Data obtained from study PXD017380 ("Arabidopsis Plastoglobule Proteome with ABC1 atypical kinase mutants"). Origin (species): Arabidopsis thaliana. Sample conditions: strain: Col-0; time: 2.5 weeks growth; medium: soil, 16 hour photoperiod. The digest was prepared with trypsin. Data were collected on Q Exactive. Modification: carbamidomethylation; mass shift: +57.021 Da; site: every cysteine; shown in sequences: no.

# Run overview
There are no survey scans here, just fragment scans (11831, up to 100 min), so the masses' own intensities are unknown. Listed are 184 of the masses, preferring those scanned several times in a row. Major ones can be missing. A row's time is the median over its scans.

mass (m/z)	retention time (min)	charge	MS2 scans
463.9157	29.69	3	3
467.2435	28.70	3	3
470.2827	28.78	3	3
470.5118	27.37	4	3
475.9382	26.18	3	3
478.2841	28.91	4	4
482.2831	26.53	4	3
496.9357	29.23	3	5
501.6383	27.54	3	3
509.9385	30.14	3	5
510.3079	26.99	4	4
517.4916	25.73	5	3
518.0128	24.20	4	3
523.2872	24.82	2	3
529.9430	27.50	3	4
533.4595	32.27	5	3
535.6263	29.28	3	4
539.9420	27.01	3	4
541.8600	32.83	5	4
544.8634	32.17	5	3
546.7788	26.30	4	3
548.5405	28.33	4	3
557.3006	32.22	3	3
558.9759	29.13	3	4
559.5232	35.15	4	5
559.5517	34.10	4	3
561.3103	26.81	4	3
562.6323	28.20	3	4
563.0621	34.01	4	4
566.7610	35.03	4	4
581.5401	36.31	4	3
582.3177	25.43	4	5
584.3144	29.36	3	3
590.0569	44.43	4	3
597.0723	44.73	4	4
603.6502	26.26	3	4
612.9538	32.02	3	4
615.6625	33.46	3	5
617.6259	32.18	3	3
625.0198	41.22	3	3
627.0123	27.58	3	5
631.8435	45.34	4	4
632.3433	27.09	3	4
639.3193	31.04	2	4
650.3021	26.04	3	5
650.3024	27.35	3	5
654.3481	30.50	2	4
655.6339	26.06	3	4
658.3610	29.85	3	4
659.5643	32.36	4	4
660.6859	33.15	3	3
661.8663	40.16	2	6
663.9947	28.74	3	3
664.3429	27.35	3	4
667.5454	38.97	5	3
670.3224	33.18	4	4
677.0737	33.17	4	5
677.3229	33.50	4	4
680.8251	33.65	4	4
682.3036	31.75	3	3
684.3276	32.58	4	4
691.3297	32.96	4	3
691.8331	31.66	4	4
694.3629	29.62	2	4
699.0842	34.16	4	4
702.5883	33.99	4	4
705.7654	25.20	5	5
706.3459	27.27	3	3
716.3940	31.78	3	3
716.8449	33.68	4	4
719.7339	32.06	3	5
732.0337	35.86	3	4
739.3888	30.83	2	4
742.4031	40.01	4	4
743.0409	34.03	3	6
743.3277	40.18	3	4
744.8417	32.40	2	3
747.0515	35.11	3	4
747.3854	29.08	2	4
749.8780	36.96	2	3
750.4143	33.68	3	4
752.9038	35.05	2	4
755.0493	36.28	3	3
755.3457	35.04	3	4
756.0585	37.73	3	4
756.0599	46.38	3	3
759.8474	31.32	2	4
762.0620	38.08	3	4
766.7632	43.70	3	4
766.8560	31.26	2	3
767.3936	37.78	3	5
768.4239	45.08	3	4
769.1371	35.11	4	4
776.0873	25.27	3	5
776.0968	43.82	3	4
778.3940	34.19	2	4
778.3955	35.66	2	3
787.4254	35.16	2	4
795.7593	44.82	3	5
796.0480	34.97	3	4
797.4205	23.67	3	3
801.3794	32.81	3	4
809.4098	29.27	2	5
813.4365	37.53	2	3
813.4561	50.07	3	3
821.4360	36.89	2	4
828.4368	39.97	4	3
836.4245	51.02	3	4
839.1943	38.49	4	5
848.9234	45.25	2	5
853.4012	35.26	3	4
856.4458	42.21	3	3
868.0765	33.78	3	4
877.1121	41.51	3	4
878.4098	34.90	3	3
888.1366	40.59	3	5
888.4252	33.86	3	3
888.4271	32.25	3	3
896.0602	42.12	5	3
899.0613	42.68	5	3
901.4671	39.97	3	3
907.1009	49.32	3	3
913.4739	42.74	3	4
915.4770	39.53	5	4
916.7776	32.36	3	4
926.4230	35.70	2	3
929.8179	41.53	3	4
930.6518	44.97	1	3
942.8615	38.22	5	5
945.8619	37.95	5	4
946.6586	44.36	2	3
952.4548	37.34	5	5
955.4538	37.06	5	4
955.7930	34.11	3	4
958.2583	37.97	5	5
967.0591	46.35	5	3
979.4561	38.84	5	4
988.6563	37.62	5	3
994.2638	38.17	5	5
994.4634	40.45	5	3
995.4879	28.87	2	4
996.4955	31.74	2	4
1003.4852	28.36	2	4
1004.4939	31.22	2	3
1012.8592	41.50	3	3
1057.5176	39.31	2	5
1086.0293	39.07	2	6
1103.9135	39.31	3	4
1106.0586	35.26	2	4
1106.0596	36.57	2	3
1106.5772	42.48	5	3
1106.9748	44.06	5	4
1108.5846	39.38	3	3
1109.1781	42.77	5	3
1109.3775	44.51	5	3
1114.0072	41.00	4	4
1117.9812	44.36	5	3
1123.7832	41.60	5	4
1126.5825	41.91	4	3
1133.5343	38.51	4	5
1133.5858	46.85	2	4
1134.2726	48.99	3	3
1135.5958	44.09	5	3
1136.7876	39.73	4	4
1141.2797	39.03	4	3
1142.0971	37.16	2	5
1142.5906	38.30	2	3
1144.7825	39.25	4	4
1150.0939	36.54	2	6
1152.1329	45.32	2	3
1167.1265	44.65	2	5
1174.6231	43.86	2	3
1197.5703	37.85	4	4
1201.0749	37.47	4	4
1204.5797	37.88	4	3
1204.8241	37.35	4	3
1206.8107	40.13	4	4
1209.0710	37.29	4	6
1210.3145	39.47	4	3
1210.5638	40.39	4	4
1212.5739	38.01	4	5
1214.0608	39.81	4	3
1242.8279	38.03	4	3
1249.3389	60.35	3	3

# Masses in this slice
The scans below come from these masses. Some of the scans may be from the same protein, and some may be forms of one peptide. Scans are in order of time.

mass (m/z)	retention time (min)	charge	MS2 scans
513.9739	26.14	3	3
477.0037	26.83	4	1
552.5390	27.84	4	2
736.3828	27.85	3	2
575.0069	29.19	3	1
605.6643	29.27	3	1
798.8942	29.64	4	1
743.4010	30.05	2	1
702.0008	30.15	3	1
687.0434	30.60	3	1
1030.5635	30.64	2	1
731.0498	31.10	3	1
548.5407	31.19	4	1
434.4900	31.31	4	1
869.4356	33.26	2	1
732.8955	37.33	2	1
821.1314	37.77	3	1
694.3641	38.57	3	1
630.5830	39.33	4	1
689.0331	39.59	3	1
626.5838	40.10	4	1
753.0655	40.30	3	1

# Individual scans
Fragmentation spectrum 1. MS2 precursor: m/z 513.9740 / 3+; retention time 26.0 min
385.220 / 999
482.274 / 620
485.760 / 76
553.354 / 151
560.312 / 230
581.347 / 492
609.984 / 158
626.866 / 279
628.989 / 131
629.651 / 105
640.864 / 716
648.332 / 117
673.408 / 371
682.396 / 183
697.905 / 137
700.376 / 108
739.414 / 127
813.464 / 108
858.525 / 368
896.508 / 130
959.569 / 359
Potential peptides:
- RLDPVTGKIYHIK (prob. 0.70)
- RLDPVTGKIYHLK (prob. 0.25)
Protein: Adenylate kinase 5, chloroplastic (At5g35170, Q8VYL1) (or a close relative)
Assignments, taking the likeliest candidate: 560.312 (y4); 673.408 (y5 +I); 858.525 (y7 +GK); 959.569 (y8 +T); 385.220 (b3 +RLD); 482.274 (b4 +P); 581.347 (b5 +V); 682.396 (b6 +T); 739.414 (b7 +G); 640.864 (b11^2); 626.866 (y11-18^2)

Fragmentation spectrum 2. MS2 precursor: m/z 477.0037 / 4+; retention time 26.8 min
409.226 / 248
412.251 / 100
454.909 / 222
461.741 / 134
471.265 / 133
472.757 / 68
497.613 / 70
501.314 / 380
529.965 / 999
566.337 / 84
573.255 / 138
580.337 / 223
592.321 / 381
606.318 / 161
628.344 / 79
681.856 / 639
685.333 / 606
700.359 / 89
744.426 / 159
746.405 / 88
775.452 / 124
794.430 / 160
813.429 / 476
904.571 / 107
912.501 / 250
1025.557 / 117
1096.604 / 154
Potential peptides:
- TTDPKHEAIVKEFYAR (prob. 0.99)
Protein: Methionine--tRNA ligase, chloroplastic/mitochondrial (OVA1, Q9M2T9)
Assignments: 409.226 (y3 +YAR); 685.333 (y5 +EF); 813.429 (y6 +K); 912.501 (y7 +V); 1096.604 (y9 +AI); 681.856 (y11^2 +HE); 454.909 (y11^3); 497.613 (y12^3 +K); 794.430 (y13^2 +P); 529.965 (y13^3)

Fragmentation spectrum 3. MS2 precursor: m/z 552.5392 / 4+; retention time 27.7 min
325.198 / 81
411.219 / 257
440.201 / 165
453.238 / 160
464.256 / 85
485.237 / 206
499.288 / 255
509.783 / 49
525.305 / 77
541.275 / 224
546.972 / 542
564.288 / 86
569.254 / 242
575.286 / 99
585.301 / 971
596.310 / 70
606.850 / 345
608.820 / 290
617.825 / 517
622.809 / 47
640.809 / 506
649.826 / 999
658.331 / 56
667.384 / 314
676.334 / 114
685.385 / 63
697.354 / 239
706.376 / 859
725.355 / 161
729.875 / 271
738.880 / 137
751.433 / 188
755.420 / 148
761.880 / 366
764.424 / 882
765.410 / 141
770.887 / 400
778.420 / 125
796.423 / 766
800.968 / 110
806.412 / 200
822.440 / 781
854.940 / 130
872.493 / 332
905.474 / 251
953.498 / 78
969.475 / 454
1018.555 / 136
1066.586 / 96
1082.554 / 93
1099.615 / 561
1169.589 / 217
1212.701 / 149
Potential peptides:
- VKPSSPAELESLM[Oxidation]GPKEYTK (prob. 0.99)
Protein: Glycine cleavage system H protein 1, mitochondrial (GDH1, P25855)
Assignments: 411.219 (y3 +YTK); 765.410 (y6 +PKE); 822.440 (y7 +G); 969.475 (y8 +M[Oxidation]); 485.237 (y8^2); 1082.554 (y9 +L); 1169.589 (y10 +S); 585.301 (y10^2); 649.826 (y11^2 +E); 770.887 (y13^2 +EL); 806.412 (y14^2 +A); 854.940 (y15^2 +P); 499.288 (b5); 667.384 (b7 +PA); 796.423 (b8 +E); 905.474 (y8-64); 1018.555 (y9-64); 617.825 (y11-64^2); 640.809 (y11-18^2); 697.354 (y12-18^2); 738.880 (y13-64^2); 778.420 (b8-18); 761.880 (b15-17^2)

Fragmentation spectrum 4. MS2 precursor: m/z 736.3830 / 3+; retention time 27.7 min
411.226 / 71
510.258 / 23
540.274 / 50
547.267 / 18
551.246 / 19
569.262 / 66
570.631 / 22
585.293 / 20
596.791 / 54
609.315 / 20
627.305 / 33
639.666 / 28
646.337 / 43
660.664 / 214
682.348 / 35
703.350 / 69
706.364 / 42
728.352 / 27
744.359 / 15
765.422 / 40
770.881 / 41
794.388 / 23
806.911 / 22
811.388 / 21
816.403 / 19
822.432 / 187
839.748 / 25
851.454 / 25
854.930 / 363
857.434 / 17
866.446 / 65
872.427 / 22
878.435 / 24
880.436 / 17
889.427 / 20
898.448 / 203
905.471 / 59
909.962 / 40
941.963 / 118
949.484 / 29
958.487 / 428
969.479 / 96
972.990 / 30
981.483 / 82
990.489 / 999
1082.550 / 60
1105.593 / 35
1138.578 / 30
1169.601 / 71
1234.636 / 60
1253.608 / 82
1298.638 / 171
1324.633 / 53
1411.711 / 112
Same neutral mass as scan 3, at another charge and at about the same time. Recurring here: scan 3's y6, y7, y8, y9, y10, y10^2, y13^2 and y15^2.
Potential peptides:
- VKPSSPAELESLM[Oxidation]GPKEYTK (prob. 0.99)
Protein: Glycine cleavage system H protein 1, mitochondrial (GDH1, P25855)
Assignments: 411.226 (y3 +YTK); 540.274 (y4 +E); 765.422 (y6 +PK); 822.432 (y7 +G); 969.479 (y8 +M[Oxidation]); 1082.550 (y9 +L); 1169.601 (y10 +S); 585.293 (y10^2); 1298.638 (y11 +E); 1411.711 (y12 +L); 706.364 (y12^2); 770.881 (y13^2 +E); 854.930 (y15^2 +PA); 898.448 (y16^2 +S); 941.963 (y17^2 +S); 990.489 (y18^2 +P); 660.664 (y18^3); 905.471 (y8-64); 1105.593 (y10-64); 1234.636 (y11-64); 866.446 (y16-64^2); 889.427 (y16-18^2); 909.962 (y17-64^2); 958.487 (y18-64^2); 981.483 (y18-18^2); 569.262 (internal PSSPAE); 627.305 (internal PAELES)

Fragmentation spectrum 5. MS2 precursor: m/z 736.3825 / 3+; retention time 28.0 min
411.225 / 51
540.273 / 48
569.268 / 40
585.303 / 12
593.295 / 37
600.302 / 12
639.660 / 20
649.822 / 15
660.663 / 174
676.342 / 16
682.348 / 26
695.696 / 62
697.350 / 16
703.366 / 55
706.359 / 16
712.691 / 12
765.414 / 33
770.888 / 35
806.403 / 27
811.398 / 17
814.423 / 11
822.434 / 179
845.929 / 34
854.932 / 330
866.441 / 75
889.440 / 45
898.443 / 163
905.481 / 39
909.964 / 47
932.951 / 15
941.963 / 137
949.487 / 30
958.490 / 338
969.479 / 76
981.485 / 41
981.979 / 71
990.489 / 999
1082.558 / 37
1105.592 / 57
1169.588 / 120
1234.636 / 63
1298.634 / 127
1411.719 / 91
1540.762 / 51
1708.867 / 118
Same precursor as scan 4 and at about the same time. The peaks in common include scan 4's y12, y12^2, y13^2, y15^2, y16^2, y17^2, y18^2 and y18^3.
Potential peptides:
- VKPSSPAELESLM[Oxidation]GPKEYTK (prob. 0.99)
Protein: Glycine cleavage system H protein 1, mitochondrial (GDH1, P25855)
Assignments: 411.225 (y3 +YTK); 540.273 (y4 +E); 765.414 (y6 +PK); 822.434 (y7 +G); 969.479 (y8 +M[Oxidation]); 1082.558 (y9 +L); 1169.588 (y10 +S); 585.303 (y10^2); 1298.634 (y11 +E); 649.822 (y11^2); 1411.719 (y12 +L); 706.359 (y12^2); 1540.762 (y13 +E); 770.888 (y13^2); 806.403 (y14^2 +A); 1708.867 (y15 +P); 854.932 (y15^2); 898.443 (y16^2 +S); 941.963 (y17^2 +S); 990.489 (y18^2 +P); 660.663 (y18^3); 905.481 (y8-64); 1105.592 (y10-64); 1234.636 (y11-64); 697.350 (y12-18^2); 845.929 (y15-18^2); 866.441 (y16-64^2); 889.440 (y16-18^2); 909.964 (y17-64^2); 932.951 (y17-18^2); 958.490 (y18-64^2); 981.485 (y18-18^2); 981.979 (y18-17^2)

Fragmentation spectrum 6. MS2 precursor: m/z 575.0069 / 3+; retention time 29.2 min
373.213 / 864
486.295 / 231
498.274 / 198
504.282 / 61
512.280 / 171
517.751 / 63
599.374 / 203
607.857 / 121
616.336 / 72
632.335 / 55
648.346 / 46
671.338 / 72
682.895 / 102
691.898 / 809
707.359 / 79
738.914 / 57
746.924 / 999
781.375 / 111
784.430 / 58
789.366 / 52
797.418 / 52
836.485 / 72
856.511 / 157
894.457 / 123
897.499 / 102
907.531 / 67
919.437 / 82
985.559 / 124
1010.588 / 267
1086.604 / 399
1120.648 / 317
Potential peptides:
- VIQPAKTESGILLPEK (prob. 0.99)
Protein: 10 kDa chaperonin, mitochondrial (CPN10, P34893)
Assignments: 373.213 (y3 +PEK); 486.295 (y4 +L); 599.374 (y5 +L); 856.511 (y8 +SGI); 985.559 (y9 +E); 1086.604 (y10 +T); 607.857 (y11^2 +K); 691.898 (y13^2 +PA); 682.895 (y13-18^2); 746.924 (y14-18^2)

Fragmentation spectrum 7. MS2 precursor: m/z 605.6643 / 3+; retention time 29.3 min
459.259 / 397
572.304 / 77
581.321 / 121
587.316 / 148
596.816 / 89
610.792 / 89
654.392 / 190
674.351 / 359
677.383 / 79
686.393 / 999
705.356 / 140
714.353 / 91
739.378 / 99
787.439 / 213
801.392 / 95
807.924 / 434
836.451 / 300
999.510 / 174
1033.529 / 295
Potential peptides:
- SINEPLKVM[Oxidation]ISGAPASGK (prob. 0.90)
Protein: Adenylate kinase 5, chloroplastic (At5g35170, Q8VYL1)
Assignments: 459.259 (y5); 587.316 (y7 +GA); 674.351 (y8 +S); 787.439 (y9 +I); 1033.529 (y11 +VM[Oxidation]); 581.321 (y12^2 +K); 686.393 (y14^2 +PL); 807.924 (y16^2 +NE); 654.392 (y14-64^2); 677.383 (y14-18^2)

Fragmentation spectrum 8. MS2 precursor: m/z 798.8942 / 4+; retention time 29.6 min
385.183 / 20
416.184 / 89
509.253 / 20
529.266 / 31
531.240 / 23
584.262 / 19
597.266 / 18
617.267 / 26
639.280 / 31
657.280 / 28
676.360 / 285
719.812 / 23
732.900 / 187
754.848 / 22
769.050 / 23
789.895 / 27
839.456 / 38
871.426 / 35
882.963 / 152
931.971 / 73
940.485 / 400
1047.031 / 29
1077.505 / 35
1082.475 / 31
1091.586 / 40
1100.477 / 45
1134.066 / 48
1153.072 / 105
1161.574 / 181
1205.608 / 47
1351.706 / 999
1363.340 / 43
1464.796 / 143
Potential peptides:
- ATTEQSGPVGGDNVDSNVLPYCSINK[Methyl]AEKK (prob. 0.15)
- ATTEQSGPVGGDNVDSNVLPYCSINKAEK[Methyl]K (prob. 0.15)
- ATTEQSGPVGGDNVDSNVLPYCSINKAE[Methyl]KK (prob. 0.05)
- another sequence or form (prob. 0.65)
Protein: PGR5-like protein 1A, chloroplastic (PGRL1A, Q8H112), if the peptide is right
Assignments, taking the likeliest candidate: 1091.586 (y9); 1351.706 (y11 +PY); 676.360 (y11^2); 1464.796 (y12 +L); 732.900 (y12^2); 839.456 (y14^2 +NV); 882.963 (y15^2 +S); 940.485 (y16^2 +D); 1047.031 (y18^2 +NV); 1161.574 (y21^2 +GGD); 531.240 (b5); 871.426 (b9); 1100.477 (b12 +GGD); 931.971 (y16-17^2); 1153.072 (y21-17^2); 657.280 (b7-18); 1082.475 (b12-18)

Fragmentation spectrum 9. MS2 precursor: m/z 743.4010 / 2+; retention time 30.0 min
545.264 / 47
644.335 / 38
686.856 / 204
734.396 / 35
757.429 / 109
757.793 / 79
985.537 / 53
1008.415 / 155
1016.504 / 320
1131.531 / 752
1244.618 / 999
Potential peptides:
- LKIDGSDIVSEGPR (prob. 0.99)
Protein: PGR5-like protein 1A, chloroplastic (PGRL1A, Q8H112)
Assignments: 545.264 (y5); 644.335 (y6 +V); 757.429 (y7 +I); 1016.504 (y10 +GSD); 1131.531 (y11 +D); 1244.618 (y12 +I); 686.856 (y13^2 +K); 734.396 (precursor-18^2)

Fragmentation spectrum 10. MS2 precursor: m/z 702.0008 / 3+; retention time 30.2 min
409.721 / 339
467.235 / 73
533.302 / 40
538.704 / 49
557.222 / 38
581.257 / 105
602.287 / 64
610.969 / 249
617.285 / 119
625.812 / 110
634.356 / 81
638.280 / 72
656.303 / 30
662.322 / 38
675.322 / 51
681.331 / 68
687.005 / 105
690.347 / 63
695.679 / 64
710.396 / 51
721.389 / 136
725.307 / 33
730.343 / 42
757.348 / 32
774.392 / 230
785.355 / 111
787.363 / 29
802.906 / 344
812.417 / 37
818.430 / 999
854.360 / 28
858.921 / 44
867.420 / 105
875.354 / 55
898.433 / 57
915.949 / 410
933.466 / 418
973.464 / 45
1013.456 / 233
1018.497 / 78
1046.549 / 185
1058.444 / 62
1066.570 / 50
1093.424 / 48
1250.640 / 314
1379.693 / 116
Potential peptides:
- TGDPEGPAEGFIDPSTEKTR (prob. 0.99)
Protein: Peptidyl-prolyl cis-trans isomerase CYP38, chloroplastic (CYP38, Q9SSA5)
Assignments: 533.302 (y4); 634.356 (y5 +T); 721.389 (y6 +S); 818.430 (y7 +P); 409.721 (y7^2); 933.466 (y8 +D); 467.235 (y8^2); 1046.549 (y9 +I); 1250.640 (y11 +GF); 1379.693 (y12 +E); 690.347 (y12^2); 774.392 (y14^2 +PA); 802.906 (y15^2 +G); 867.420 (y16^2 +E); 915.949 (y17^2 +P); 610.969 (y17^3); 973.464 (y18^2 +D); 557.222 (b6); 725.307 (b8 +PA); 854.360 (b9 +E); 1058.444 (b11 +GF); 681.331 (y12-18^2); 858.921 (y16-17^2); 581.257 (internal PEGPAE)

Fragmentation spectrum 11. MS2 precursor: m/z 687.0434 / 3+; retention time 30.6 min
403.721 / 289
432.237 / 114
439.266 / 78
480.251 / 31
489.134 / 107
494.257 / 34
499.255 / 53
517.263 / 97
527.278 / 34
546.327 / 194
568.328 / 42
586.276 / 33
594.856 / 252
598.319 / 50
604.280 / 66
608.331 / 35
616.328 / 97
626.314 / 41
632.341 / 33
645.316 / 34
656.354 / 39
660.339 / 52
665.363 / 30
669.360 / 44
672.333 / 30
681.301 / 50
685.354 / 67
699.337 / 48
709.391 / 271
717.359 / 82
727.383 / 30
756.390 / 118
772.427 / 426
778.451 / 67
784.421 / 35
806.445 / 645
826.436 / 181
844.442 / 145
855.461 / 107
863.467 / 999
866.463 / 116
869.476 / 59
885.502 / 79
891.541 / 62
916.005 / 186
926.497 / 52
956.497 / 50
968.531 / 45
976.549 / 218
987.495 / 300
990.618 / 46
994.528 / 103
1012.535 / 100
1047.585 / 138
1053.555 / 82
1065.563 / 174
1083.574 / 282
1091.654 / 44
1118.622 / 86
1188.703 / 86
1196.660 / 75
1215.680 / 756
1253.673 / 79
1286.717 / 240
Potential peptides:
- EVVSTEKAPAALGPYSQAIK (prob. 0.99)
Protein: Reactive Intermediate Deaminase A, chloroplastic (RIDA, Q94JQ4)
Assignments: 546.327 (y5); 709.391 (y6 +Y); 806.445 (y7 +P); 403.721 (y7^2); 863.467 (y8 +G); 432.237 (y8^2); 976.549 (y9 +L); 1047.585 (y10 +A); 1118.622 (y11 +A); 1215.680 (y12 +P); 1286.717 (y13 +A); 772.427 (y15^2 +EK); 866.463 (y17^2 +ST); 916.005 (y18^2 +V); 645.316 (b6); 844.442 (b8 +KA); 1012.535 (b10 +PA); 1083.574 (b11 +A); 1196.660 (b12 +L); 1253.673 (b13 +G); 756.390 (b7-17); 826.436 (b8-18); 994.528 (b10-18); 1065.563 (b11-18); 660.339 (internal PYSQAI)
Likely co-fragmented peptide: SVPTVIIFKGGEK, charge 2, m/z 687.91; its peaks: 665.363 (y6); 778.451 (y7); 1091.654 (y10); 1188.703 (y11)

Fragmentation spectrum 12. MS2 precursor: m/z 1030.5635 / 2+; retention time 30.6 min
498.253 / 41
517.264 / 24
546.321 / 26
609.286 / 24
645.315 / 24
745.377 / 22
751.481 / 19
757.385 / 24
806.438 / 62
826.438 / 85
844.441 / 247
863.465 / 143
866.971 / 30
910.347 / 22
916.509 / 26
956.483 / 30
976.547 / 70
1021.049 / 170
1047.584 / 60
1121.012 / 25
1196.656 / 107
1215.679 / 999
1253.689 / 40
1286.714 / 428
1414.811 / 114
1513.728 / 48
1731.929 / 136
Potential peptides:
- EVVSTEKAPAALGPYSQAIK selected as M+1 (prob. 0.90)
Protein: Reactive Intermediate Deaminase A, chloroplastic (RIDA, Q94JQ4)
Assignments: 546.321 (y5); 806.438 (y7 +PY); 863.465 (y8 +G); 976.547 (y9 +L); 1047.584 (y10 +A); 1215.679 (y12 +PA); 1286.714 (y13 +A); 1414.811 (y14 +K); 1731.929 (y17 +STE); 645.315 (b6); 844.441 (b8 +KA); 1196.656 (b12); 1253.689 (b13 +G); 498.253 (b5-18); 826.438 (b8-18); 1021.049 (precursor-18^2)

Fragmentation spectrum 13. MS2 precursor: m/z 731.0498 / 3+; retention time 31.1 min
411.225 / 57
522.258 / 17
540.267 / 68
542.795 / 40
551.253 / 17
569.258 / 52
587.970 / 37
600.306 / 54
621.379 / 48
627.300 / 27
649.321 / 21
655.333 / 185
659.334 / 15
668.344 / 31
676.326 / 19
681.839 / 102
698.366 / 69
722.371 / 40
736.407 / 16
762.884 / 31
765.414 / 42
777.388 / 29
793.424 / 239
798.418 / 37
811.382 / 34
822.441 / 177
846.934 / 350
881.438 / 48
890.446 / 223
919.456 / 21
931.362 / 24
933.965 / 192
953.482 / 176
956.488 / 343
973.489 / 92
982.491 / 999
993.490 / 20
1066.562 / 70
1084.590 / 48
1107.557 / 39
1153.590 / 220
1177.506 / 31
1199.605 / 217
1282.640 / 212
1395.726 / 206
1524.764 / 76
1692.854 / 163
Relative to scan 5, the neutral mass is about 16.00 Da lighter. The peaks in common include scan 5's y3, y4, y6 and y7. Moved by the same mass: scan 5's y8 to 953.482, y9 to 1066.562, y10 to 1153.590, y11 to 1282.640, y12 to 1395.726.
Potential peptides:
- VKPSSPAELESLMGPKEYTK (prob. 0.99)
Protein: Glycine cleavage system H protein 1, mitochondrial (GDH1, P25855)
Assignments: 411.225 (y3 +YTK); 540.267 (y4 +E); 765.414 (y6 +PK); 822.441 (y7 +G); 953.482 (y8 +M); 1066.562 (y9 +L); 1153.590 (y10 +S); 1282.640 (y11 +E); 1395.726 (y12 +L); 698.366 (y12^2); 1524.764 (y13 +E); 762.884 (y13^2); 1692.854 (y15 +PA); 846.934 (y15^2); 890.446 (y16^2 +S); 933.965 (y17^2 +S); 982.491 (y18^2 +P); 655.333 (y18^3); 522.258 (y4-18); 881.438 (y16-18^2); 973.489 (y18-18^2); 1107.557 (b11-18); 569.258 (internal PSSPAE); 627.300 (internal PAELES)

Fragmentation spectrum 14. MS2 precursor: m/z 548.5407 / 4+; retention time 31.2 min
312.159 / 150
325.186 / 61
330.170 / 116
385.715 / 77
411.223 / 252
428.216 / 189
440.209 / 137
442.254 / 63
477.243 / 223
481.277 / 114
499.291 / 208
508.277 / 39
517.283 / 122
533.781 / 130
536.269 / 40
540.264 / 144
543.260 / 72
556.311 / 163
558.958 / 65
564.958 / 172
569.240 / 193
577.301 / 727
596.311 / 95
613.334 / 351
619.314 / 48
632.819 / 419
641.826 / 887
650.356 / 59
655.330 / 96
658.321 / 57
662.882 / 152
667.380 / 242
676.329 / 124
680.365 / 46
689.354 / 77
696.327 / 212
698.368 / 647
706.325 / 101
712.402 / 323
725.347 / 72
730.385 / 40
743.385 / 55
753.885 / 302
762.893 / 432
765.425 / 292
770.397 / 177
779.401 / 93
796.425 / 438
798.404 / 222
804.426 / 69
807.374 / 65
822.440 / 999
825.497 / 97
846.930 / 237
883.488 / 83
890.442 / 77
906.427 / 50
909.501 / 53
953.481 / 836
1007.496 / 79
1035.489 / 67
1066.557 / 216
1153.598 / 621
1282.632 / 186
Same neutral mass as scan 13, at another charge and at about the same time. Recurring here: scan 13's y9, y10, y11, y12^2, y13^2, y15^2, y16^2 and y18^3.
Potential peptides:
- VKPSSPAELESLMGPKEYTK (prob. 0.99)
Protein: Glycine cleavage system H protein 1, mitochondrial (GDH1, P25855)
Assignments: 411.223 (y3 +YTK); 540.264 (y4 +E); 765.425 (y6 +PK); 822.440 (y7 +G); 953.481 (y8 +M); 477.243 (y8^2); 1066.557 (y9 +L); 533.781 (y9^2); 1153.598 (y10 +S); 577.301 (y10^2); 1282.632 (y11 +E); 641.826 (y11^2); 428.216 (y11^3); 698.368 (y12^2 +L); 762.893 (y13^2 +E); 798.404 (y14^2 +A); 846.930 (y15^2 +P); 564.958 (y15^3); 890.442 (y16^2 +S); 655.330 (y18^3 +PS); 499.291 (b5); 667.380 (b7 +PA); 796.425 (b8 +E); 909.501 (b9 +L); 804.426 (y7-18); 632.819 (y11-18^2); 689.354 (y12-18^2); 481.277 (b5-18); 650.356 (b7-17); 325.186 (b7-18^2); 779.401 (b8-17); 753.885 (b15-17^2); 619.314 (internal PKEYT)

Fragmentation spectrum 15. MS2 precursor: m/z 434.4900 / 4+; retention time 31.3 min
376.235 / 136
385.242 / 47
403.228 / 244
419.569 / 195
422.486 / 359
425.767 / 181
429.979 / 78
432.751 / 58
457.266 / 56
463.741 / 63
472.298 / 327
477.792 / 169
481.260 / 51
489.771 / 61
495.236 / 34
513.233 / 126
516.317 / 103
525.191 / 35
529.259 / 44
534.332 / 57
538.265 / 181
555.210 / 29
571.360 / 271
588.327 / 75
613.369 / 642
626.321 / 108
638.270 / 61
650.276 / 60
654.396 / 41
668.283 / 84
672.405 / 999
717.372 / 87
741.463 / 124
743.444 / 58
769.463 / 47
Potential peptides:
- RIDFSCSKKPLEVR (prob. 0.90)
Protein: a variant or close relative of Peptidyl-prolyl cis-trans isomerase CYP38, chloroplastic (CYP38, Q9SSA5)
Assignments: 403.228 (y3 +EVR); 516.317 (y4 +L); 613.369 (y5 +P); 741.463 (y6 +K); 429.979 (precursor-18^4)

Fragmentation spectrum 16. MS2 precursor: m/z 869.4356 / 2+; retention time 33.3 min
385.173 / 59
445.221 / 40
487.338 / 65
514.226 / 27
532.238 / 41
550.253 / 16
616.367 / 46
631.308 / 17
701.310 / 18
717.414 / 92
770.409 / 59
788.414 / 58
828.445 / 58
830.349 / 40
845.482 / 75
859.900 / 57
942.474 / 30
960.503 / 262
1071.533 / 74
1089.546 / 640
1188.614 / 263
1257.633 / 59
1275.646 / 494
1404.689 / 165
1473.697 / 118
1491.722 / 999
Potential peptides:
- FVSESVEDQTEQVLK (prob. 0.99)
Protein: Reactive Intermediate Deaminase A, chloroplastic (RIDA, Q94JQ4)
Assignments: 616.367 (y5); 717.414 (y6 +T); 845.482 (y7 +Q); 960.503 (y8 +D); 1089.546 (y9 +E); 1188.614 (y10 +V); 1275.646 (y11 +S); 1404.689 (y12 +E); 1491.722 (y13 +S); 550.253 (b5); 828.445 (y7-17); 1071.533 (y9-18); 1257.633 (y11-18); 532.238 (b5-18); 631.308 (b6-18)

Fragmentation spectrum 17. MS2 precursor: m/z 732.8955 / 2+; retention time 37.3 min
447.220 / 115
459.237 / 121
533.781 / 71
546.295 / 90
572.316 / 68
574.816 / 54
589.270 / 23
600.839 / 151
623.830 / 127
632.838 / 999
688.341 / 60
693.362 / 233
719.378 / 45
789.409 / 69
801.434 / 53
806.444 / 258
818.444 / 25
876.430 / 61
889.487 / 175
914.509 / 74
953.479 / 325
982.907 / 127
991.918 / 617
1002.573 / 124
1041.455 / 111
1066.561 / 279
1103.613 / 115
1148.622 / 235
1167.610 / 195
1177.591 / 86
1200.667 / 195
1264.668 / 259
Potential peptides:
- SIPTIM[Oxidation]IFVNGEK (prob. 0.99)
Protein: Thioredoxin M1, chloroplastic (At1g03680, O48737)
Assignments: 447.220 (y4); 546.295 (y5 +V); 693.362 (y6 +F); 806.444 (y7 +I); 953.479 (y8 +M[Oxidation]); 1066.561 (y9 +I); 533.781 (y9^2); 1167.610 (y10 +T); 1264.668 (y11 +P); 632.838 (y11^2); 789.409 (y7-17); 889.487 (y8-64); 1103.613 (y10-64); 1200.667 (y11-64); 600.839 (y11-64^2); 623.830 (y11-18^2); 572.316 (internal PTIM[Oxidation]I); 719.378 (internal PTIM[Oxidation]IF)

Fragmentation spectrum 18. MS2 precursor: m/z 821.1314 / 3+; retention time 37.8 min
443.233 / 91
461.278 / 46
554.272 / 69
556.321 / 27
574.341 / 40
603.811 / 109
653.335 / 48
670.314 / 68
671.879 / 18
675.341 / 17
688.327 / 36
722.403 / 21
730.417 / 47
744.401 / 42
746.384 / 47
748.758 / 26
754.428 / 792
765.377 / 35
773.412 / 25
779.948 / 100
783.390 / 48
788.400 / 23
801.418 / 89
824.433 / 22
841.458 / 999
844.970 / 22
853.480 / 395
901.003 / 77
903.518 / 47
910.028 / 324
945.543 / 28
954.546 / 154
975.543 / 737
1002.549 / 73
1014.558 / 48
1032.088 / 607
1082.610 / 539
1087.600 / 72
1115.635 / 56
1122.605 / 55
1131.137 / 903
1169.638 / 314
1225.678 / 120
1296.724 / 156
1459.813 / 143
Potential peptides:
- SIPTIMIFVNGEKKDTIIGAVSK (prob. 0.90)
Protein: Thioredoxin M1, chloroplastic (At1g03680, O48737)
Assignments: 461.278 (y5); 1459.813 (y14); 730.417 (y14^2); 853.480 (y16^2 +FV); 910.028 (y17^2 +I); 975.543 (y18^2 +M); 1032.088 (y19^2 +I); 1082.610 (y20^2 +T); 1131.137 (y21^2 +P); 754.428 (y21^3); 903.518 (b8); 779.948 (b14^2); 844.970 (y16-17^2); 901.003 (y17-18^2); 1122.605 (y21-17^2); 443.233 (internal PTIM); 556.321 (internal PTIMI)
Likely co-fragmented peptide: TSGNLSQIPPFDIPR, charge 2, m/z 821.43; its peaks: 688.327 (b7); 801.418 (b8); 841.458 (y7); 954.546 (y8); 1169.638 (y10)

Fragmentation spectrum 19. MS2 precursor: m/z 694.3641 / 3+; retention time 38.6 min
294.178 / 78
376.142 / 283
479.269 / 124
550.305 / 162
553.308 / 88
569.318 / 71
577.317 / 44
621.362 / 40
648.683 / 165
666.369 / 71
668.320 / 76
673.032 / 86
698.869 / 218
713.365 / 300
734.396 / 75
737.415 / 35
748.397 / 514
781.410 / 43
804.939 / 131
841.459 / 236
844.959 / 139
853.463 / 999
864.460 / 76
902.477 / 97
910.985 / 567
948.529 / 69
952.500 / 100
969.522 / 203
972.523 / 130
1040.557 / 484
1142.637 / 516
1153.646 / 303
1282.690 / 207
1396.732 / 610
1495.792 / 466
Potential peptides:
- M[Oxidation]IDPIVNELAQKYAGQFK (prob. 0.99)
Protein: Thioredoxin M1, chloroplastic (At1g03680, O48737)
Assignments: 294.178 (y2 +FK); 479.269 (y4 +GQ); 550.305 (y5 +A); 713.365 (y6 +Y); 841.459 (y7 +K); 969.522 (y8 +Q); 1040.557 (y9 +A); 1153.646 (y10 +L); 577.317 (y10^2); 1282.690 (y11 +E); 1396.732 (y12 +N); 698.869 (y12^2); 1495.792 (y13 +V); 748.397 (y13^2); 804.939 (y14^2 +I); 853.463 (y15^2 +P); 569.318 (y15^3); 910.985 (y16^2 +D); 952.500 (y8-17); 844.959 (y15-17^2); 902.477 (y16-17^2); 621.362 (b6-64); 673.032 (precursor-64^3)

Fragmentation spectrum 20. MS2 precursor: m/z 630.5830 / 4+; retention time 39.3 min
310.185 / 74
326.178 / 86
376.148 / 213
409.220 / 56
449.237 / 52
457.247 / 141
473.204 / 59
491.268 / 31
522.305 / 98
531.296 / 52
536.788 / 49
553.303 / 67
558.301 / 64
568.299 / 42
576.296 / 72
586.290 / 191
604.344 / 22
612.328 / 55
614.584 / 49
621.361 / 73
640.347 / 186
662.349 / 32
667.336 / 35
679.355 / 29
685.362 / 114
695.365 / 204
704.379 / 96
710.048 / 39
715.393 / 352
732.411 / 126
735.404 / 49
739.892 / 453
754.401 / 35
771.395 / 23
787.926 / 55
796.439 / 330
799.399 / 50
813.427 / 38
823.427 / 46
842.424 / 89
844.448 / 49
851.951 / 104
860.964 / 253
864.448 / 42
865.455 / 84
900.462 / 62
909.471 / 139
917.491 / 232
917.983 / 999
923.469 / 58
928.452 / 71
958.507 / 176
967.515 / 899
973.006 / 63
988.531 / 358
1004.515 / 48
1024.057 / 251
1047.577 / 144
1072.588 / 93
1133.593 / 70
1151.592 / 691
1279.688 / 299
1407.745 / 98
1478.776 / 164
Compared with scan 19, this peptide measures about 438.23 Da heavier. Shifted by that mass: that scan's y2 to 732.411 (y5 here), y4 to 917.491 (y7 here), y5 to 988.531 (y8 here), y6 to 1151.592 (y9 here), y7 to 1279.688 (y10 here).
Potential peptides:
- M[Oxidation]IDPIVNELAQKYAGQFKFYK (prob. 0.99)
Protein: Thioredoxin M1, chloroplastic (At1g03680, O48737)
Assignments: 457.247 (y3 +FYK); 732.411 (y5 +FK); 917.491 (y7 +GQ); 988.531 (y8 +A); 1151.592 (y9 +Y); 576.296 (y9^2); 1279.688 (y10 +K); 640.347 (y10^2); 1407.745 (y11 +Q); 704.379 (y11^2); 1478.776 (y12 +A); 739.892 (y12^2); 796.439 (y13^2 +L); 531.296 (y13^3); 860.964 (y14^2 +E); 917.983 (y15^2 +N); 612.328 (y15^3); 967.515 (y16^2 +V); 1024.057 (y17^2 +I); 1072.588 (y18^2 +P); 715.393 (y18^3); 473.204 (b4); 586.290 (b5 +I); 685.362 (b6 +V); 799.399 (b7 +N); 928.452 (b8 +E); 900.462 (y7-17); 787.926 (y13-17^2); 851.951 (y14-18^2); 909.471 (y15-17^2); 958.507 (y16-18^2); 621.361 (b6-64); 735.404 (b7-64); 864.448 (b8-64); 558.301 (a5); 614.584 (precursor-64^4); 553.303 (internal PIVNE)

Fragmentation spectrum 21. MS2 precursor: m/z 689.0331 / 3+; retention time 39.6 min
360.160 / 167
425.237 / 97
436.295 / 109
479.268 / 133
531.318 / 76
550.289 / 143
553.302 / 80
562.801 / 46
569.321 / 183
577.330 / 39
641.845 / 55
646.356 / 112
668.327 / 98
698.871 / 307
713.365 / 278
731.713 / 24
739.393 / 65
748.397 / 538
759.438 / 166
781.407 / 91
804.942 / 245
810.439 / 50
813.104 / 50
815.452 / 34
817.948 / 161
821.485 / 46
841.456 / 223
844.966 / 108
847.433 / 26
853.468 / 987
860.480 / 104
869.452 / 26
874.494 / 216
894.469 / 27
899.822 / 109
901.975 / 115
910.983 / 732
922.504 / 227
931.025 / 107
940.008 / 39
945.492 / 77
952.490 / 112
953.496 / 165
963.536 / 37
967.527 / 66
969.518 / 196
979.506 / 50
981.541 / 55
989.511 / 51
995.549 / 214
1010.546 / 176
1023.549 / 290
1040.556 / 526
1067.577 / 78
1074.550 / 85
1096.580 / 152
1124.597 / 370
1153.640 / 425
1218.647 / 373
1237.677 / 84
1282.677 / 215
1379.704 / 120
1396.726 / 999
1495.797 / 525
Relative to scan 19, this peptide measures about 15.99 Da lighter. The peaks in common include scan 19's y11, y12, y12^2, y13, y13^2, y14^2, y15^2 and y16^2.
Potential peptides:
- MIDPIVNELAQKYAGQFK (prob. 0.99)
Protein: Thioredoxin M1, chloroplastic (At1g03680, O48737)
Assignments: 479.268 (y4); 713.365 (y6 +YA); 841.456 (y7 +K); 969.518 (y8 +Q); 1040.556 (y9 +A); 1153.640 (y10 +L); 577.330 (y10^2); 1282.677 (y11 +E); 641.845 (y11^2); 1396.726 (y12 +N); 698.871 (y12^2); 1495.797 (y13 +V); 748.397 (y13^2); 804.942 (y14^2 +I); 853.468 (y15^2 +P); 910.983 (y16^2 +D); 967.527 (y17^2 +I); 360.160 (b3 +MID); 1096.580 (b10); 952.490 (y8-17); 1379.704 (y12-17); 739.393 (y13-18^2); 844.966 (y15-17^2); 901.975 (y16-18^2); 553.302 (internal PIVNE)

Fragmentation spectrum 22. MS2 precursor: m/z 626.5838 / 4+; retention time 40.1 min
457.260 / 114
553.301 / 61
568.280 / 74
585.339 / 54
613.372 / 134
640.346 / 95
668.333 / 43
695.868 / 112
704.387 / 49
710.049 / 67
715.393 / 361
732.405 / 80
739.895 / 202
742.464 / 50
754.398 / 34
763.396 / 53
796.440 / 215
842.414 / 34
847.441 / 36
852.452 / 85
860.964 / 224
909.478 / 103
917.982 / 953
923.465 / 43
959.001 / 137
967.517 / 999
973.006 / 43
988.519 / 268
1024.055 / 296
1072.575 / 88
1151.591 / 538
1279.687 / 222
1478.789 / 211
Relative to scan 20, this peptide measures about 16.00 Da lighter. Shared peaks include scan 20's y12, y12^2, y13^2, y14^2, y15^2, y16^2, y18^2 and y18^3.
Potential peptides:
- MIDPIVNELAQKYAGQFKFYK (prob. 0.99)
Protein: Thioredoxin M1, chloroplastic (At1g03680, O48737)
Assignments: 585.339 (y4); 732.405 (y5 +F); 988.519 (y8 +AGQ); 1151.591 (y9 +Y); 1279.687 (y10 +K); 640.346 (y10^2); 704.387 (y11^2 +Q); 1478.789 (y12 +A); 739.895 (y12^2); 796.440 (y13^2 +L); 860.964 (y14^2 +E); 917.982 (y15^2 +N); 967.517 (y16^2 +V); 1072.575 (y18^2 +PI); 715.393 (y18^3); 1024.055 (b18^2); 695.868 (y11-17^2); 852.452 (y14-17^2); 909.478 (y15-17^2); 959.001 (y16-17^2); 553.301 (internal PIVNE)

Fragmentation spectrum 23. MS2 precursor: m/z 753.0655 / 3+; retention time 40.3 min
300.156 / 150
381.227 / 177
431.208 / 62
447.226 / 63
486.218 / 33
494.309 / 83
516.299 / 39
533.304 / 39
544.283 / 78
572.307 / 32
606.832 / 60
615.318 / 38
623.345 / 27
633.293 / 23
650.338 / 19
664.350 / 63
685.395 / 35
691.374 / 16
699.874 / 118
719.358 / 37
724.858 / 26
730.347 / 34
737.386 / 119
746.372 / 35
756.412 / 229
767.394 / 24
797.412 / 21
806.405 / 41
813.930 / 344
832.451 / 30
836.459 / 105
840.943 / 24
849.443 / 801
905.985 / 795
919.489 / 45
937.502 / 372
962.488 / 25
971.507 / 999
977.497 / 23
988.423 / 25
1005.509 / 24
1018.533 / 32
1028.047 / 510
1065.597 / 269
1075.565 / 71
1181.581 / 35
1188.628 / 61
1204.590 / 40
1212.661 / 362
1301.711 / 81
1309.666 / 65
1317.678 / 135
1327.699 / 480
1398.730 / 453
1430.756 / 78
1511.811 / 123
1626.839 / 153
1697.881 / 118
Potential peptides:
- TTIMLADLADFKTVNEIYAK (prob. 0.99)
Protein: Reactive Intermediate Deaminase A, chloroplastic (RIDA, Q94JQ4)
Assignments: 623.345 (y5); 737.386 (y6 +N); 836.459 (y7 +V); 937.502 (y8 +T); 1065.597 (y9 +K); 533.304 (y9^2); 1212.661 (y10 +F); 606.832 (y10^2); 1327.699 (y11 +D); 664.350 (y11^2); 1398.730 (y12 +A); 699.874 (y12^2); 1511.811 (y13 +L); 756.412 (y13^2); 1626.839 (y14 +D); 813.930 (y14^2); 1697.881 (y15 +A); 849.443 (y15^2); 905.985 (y16^2 +L); 971.507 (y17^2 +M); 1028.047 (y18^2 +I); 447.226 (b4); 746.372 (b7 +LAD); 919.489 (y8-18); 1309.666 (y11-18); 962.488 (y17-18^2); 300.156 (internal LAD)

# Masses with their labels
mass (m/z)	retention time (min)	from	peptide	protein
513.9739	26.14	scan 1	RLDPVTGKIYHIK (I or L uncertain)	At5g35170 (or a close relative)
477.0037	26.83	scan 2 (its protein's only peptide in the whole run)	TTDPKHEAIVKEFYAR	OVA1 (rests on one peptide)
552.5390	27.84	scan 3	VKPSSPAELESLM[Oxidation]GPKEYTK	GDH1
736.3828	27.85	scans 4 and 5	VKPSSPAELESLM[Oxidation]GPKEYTK	GDH1
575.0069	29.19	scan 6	VIQPAKTESGILLPEK	CPN10
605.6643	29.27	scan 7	SINEPLKVM[Oxidation]ISGAPASGK	At5g35170
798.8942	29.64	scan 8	ATTEQSGPVGGDNVDSNVLPYCSINK[Methyl]AEKK (only a guess)	PGRL1A, if the peptide is right
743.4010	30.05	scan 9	LKIDGSDIVSEGPR	PGRL1A
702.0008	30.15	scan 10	TGDPEGPAEGFIDPSTEKTR	CYP38
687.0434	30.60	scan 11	EVVSTEKAPAALGPYSQAIK	RIDA
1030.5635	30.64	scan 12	EVVSTEKAPAALGPYSQAIK selected as M+1	RIDA
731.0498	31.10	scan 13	VKPSSPAELESLMGPKEYTK	GDH1
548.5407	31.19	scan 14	VKPSSPAELESLMGPKEYTK	GDH1
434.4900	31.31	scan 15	RIDFSCSKKPLEVR	a variant or close relative of CYP38
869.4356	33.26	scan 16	FVSESVEDQTEQVLK	RIDA
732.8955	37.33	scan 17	SIPTIM[Oxidation]IFVNGEK	At1g03680
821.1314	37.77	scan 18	SIPTIMIFVNGEKKDTIIGAVSK	At1g03680
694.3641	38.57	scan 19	M[Oxidation]IDPIVNELAQKYAGQFK	At1g03680
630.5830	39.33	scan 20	M[Oxidation]IDPIVNELAQKYAGQFKFYK	At1g03680
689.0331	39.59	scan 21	MIDPIVNELAQKYAGQFK	At1g03680
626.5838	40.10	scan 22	MIDPIVNELAQKYAGQFKFYK	At1g03680
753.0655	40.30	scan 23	TTIMLADLADFKTVNEIYAK	RIDA

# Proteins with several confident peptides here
- Scans 1 and 7: 2 peptides of Adenylate kinase 5, chloroplastic (At5g35170, Q8VYL1). These scans cover residues 75-92 and 204-216 of its 588 residues. 1 of the peptides could also come from a close relative.
- Scans 10 and 15: 2 peptides of Peptidyl-prolyl cis-trans isomerase CYP38, chloroplastic (CYP38, Q9SSA5) or of its close relatives.
- Scans 11, 12, 16 and 23: 3 peptides of Reactive Intermediate Deaminase A, chloroplastic (RIDA, Q94JQ4). These scans cover residues 65-84, 104-118 and 137-156 of its 187 residues.
- Scans 17, 18, 19, 20, 21 and 22: 4 peptides of Thioredoxin M1, chloroplastic (At1g03680, O48737). These scans cover residues 109-129 and 146-168 of its 179 residues.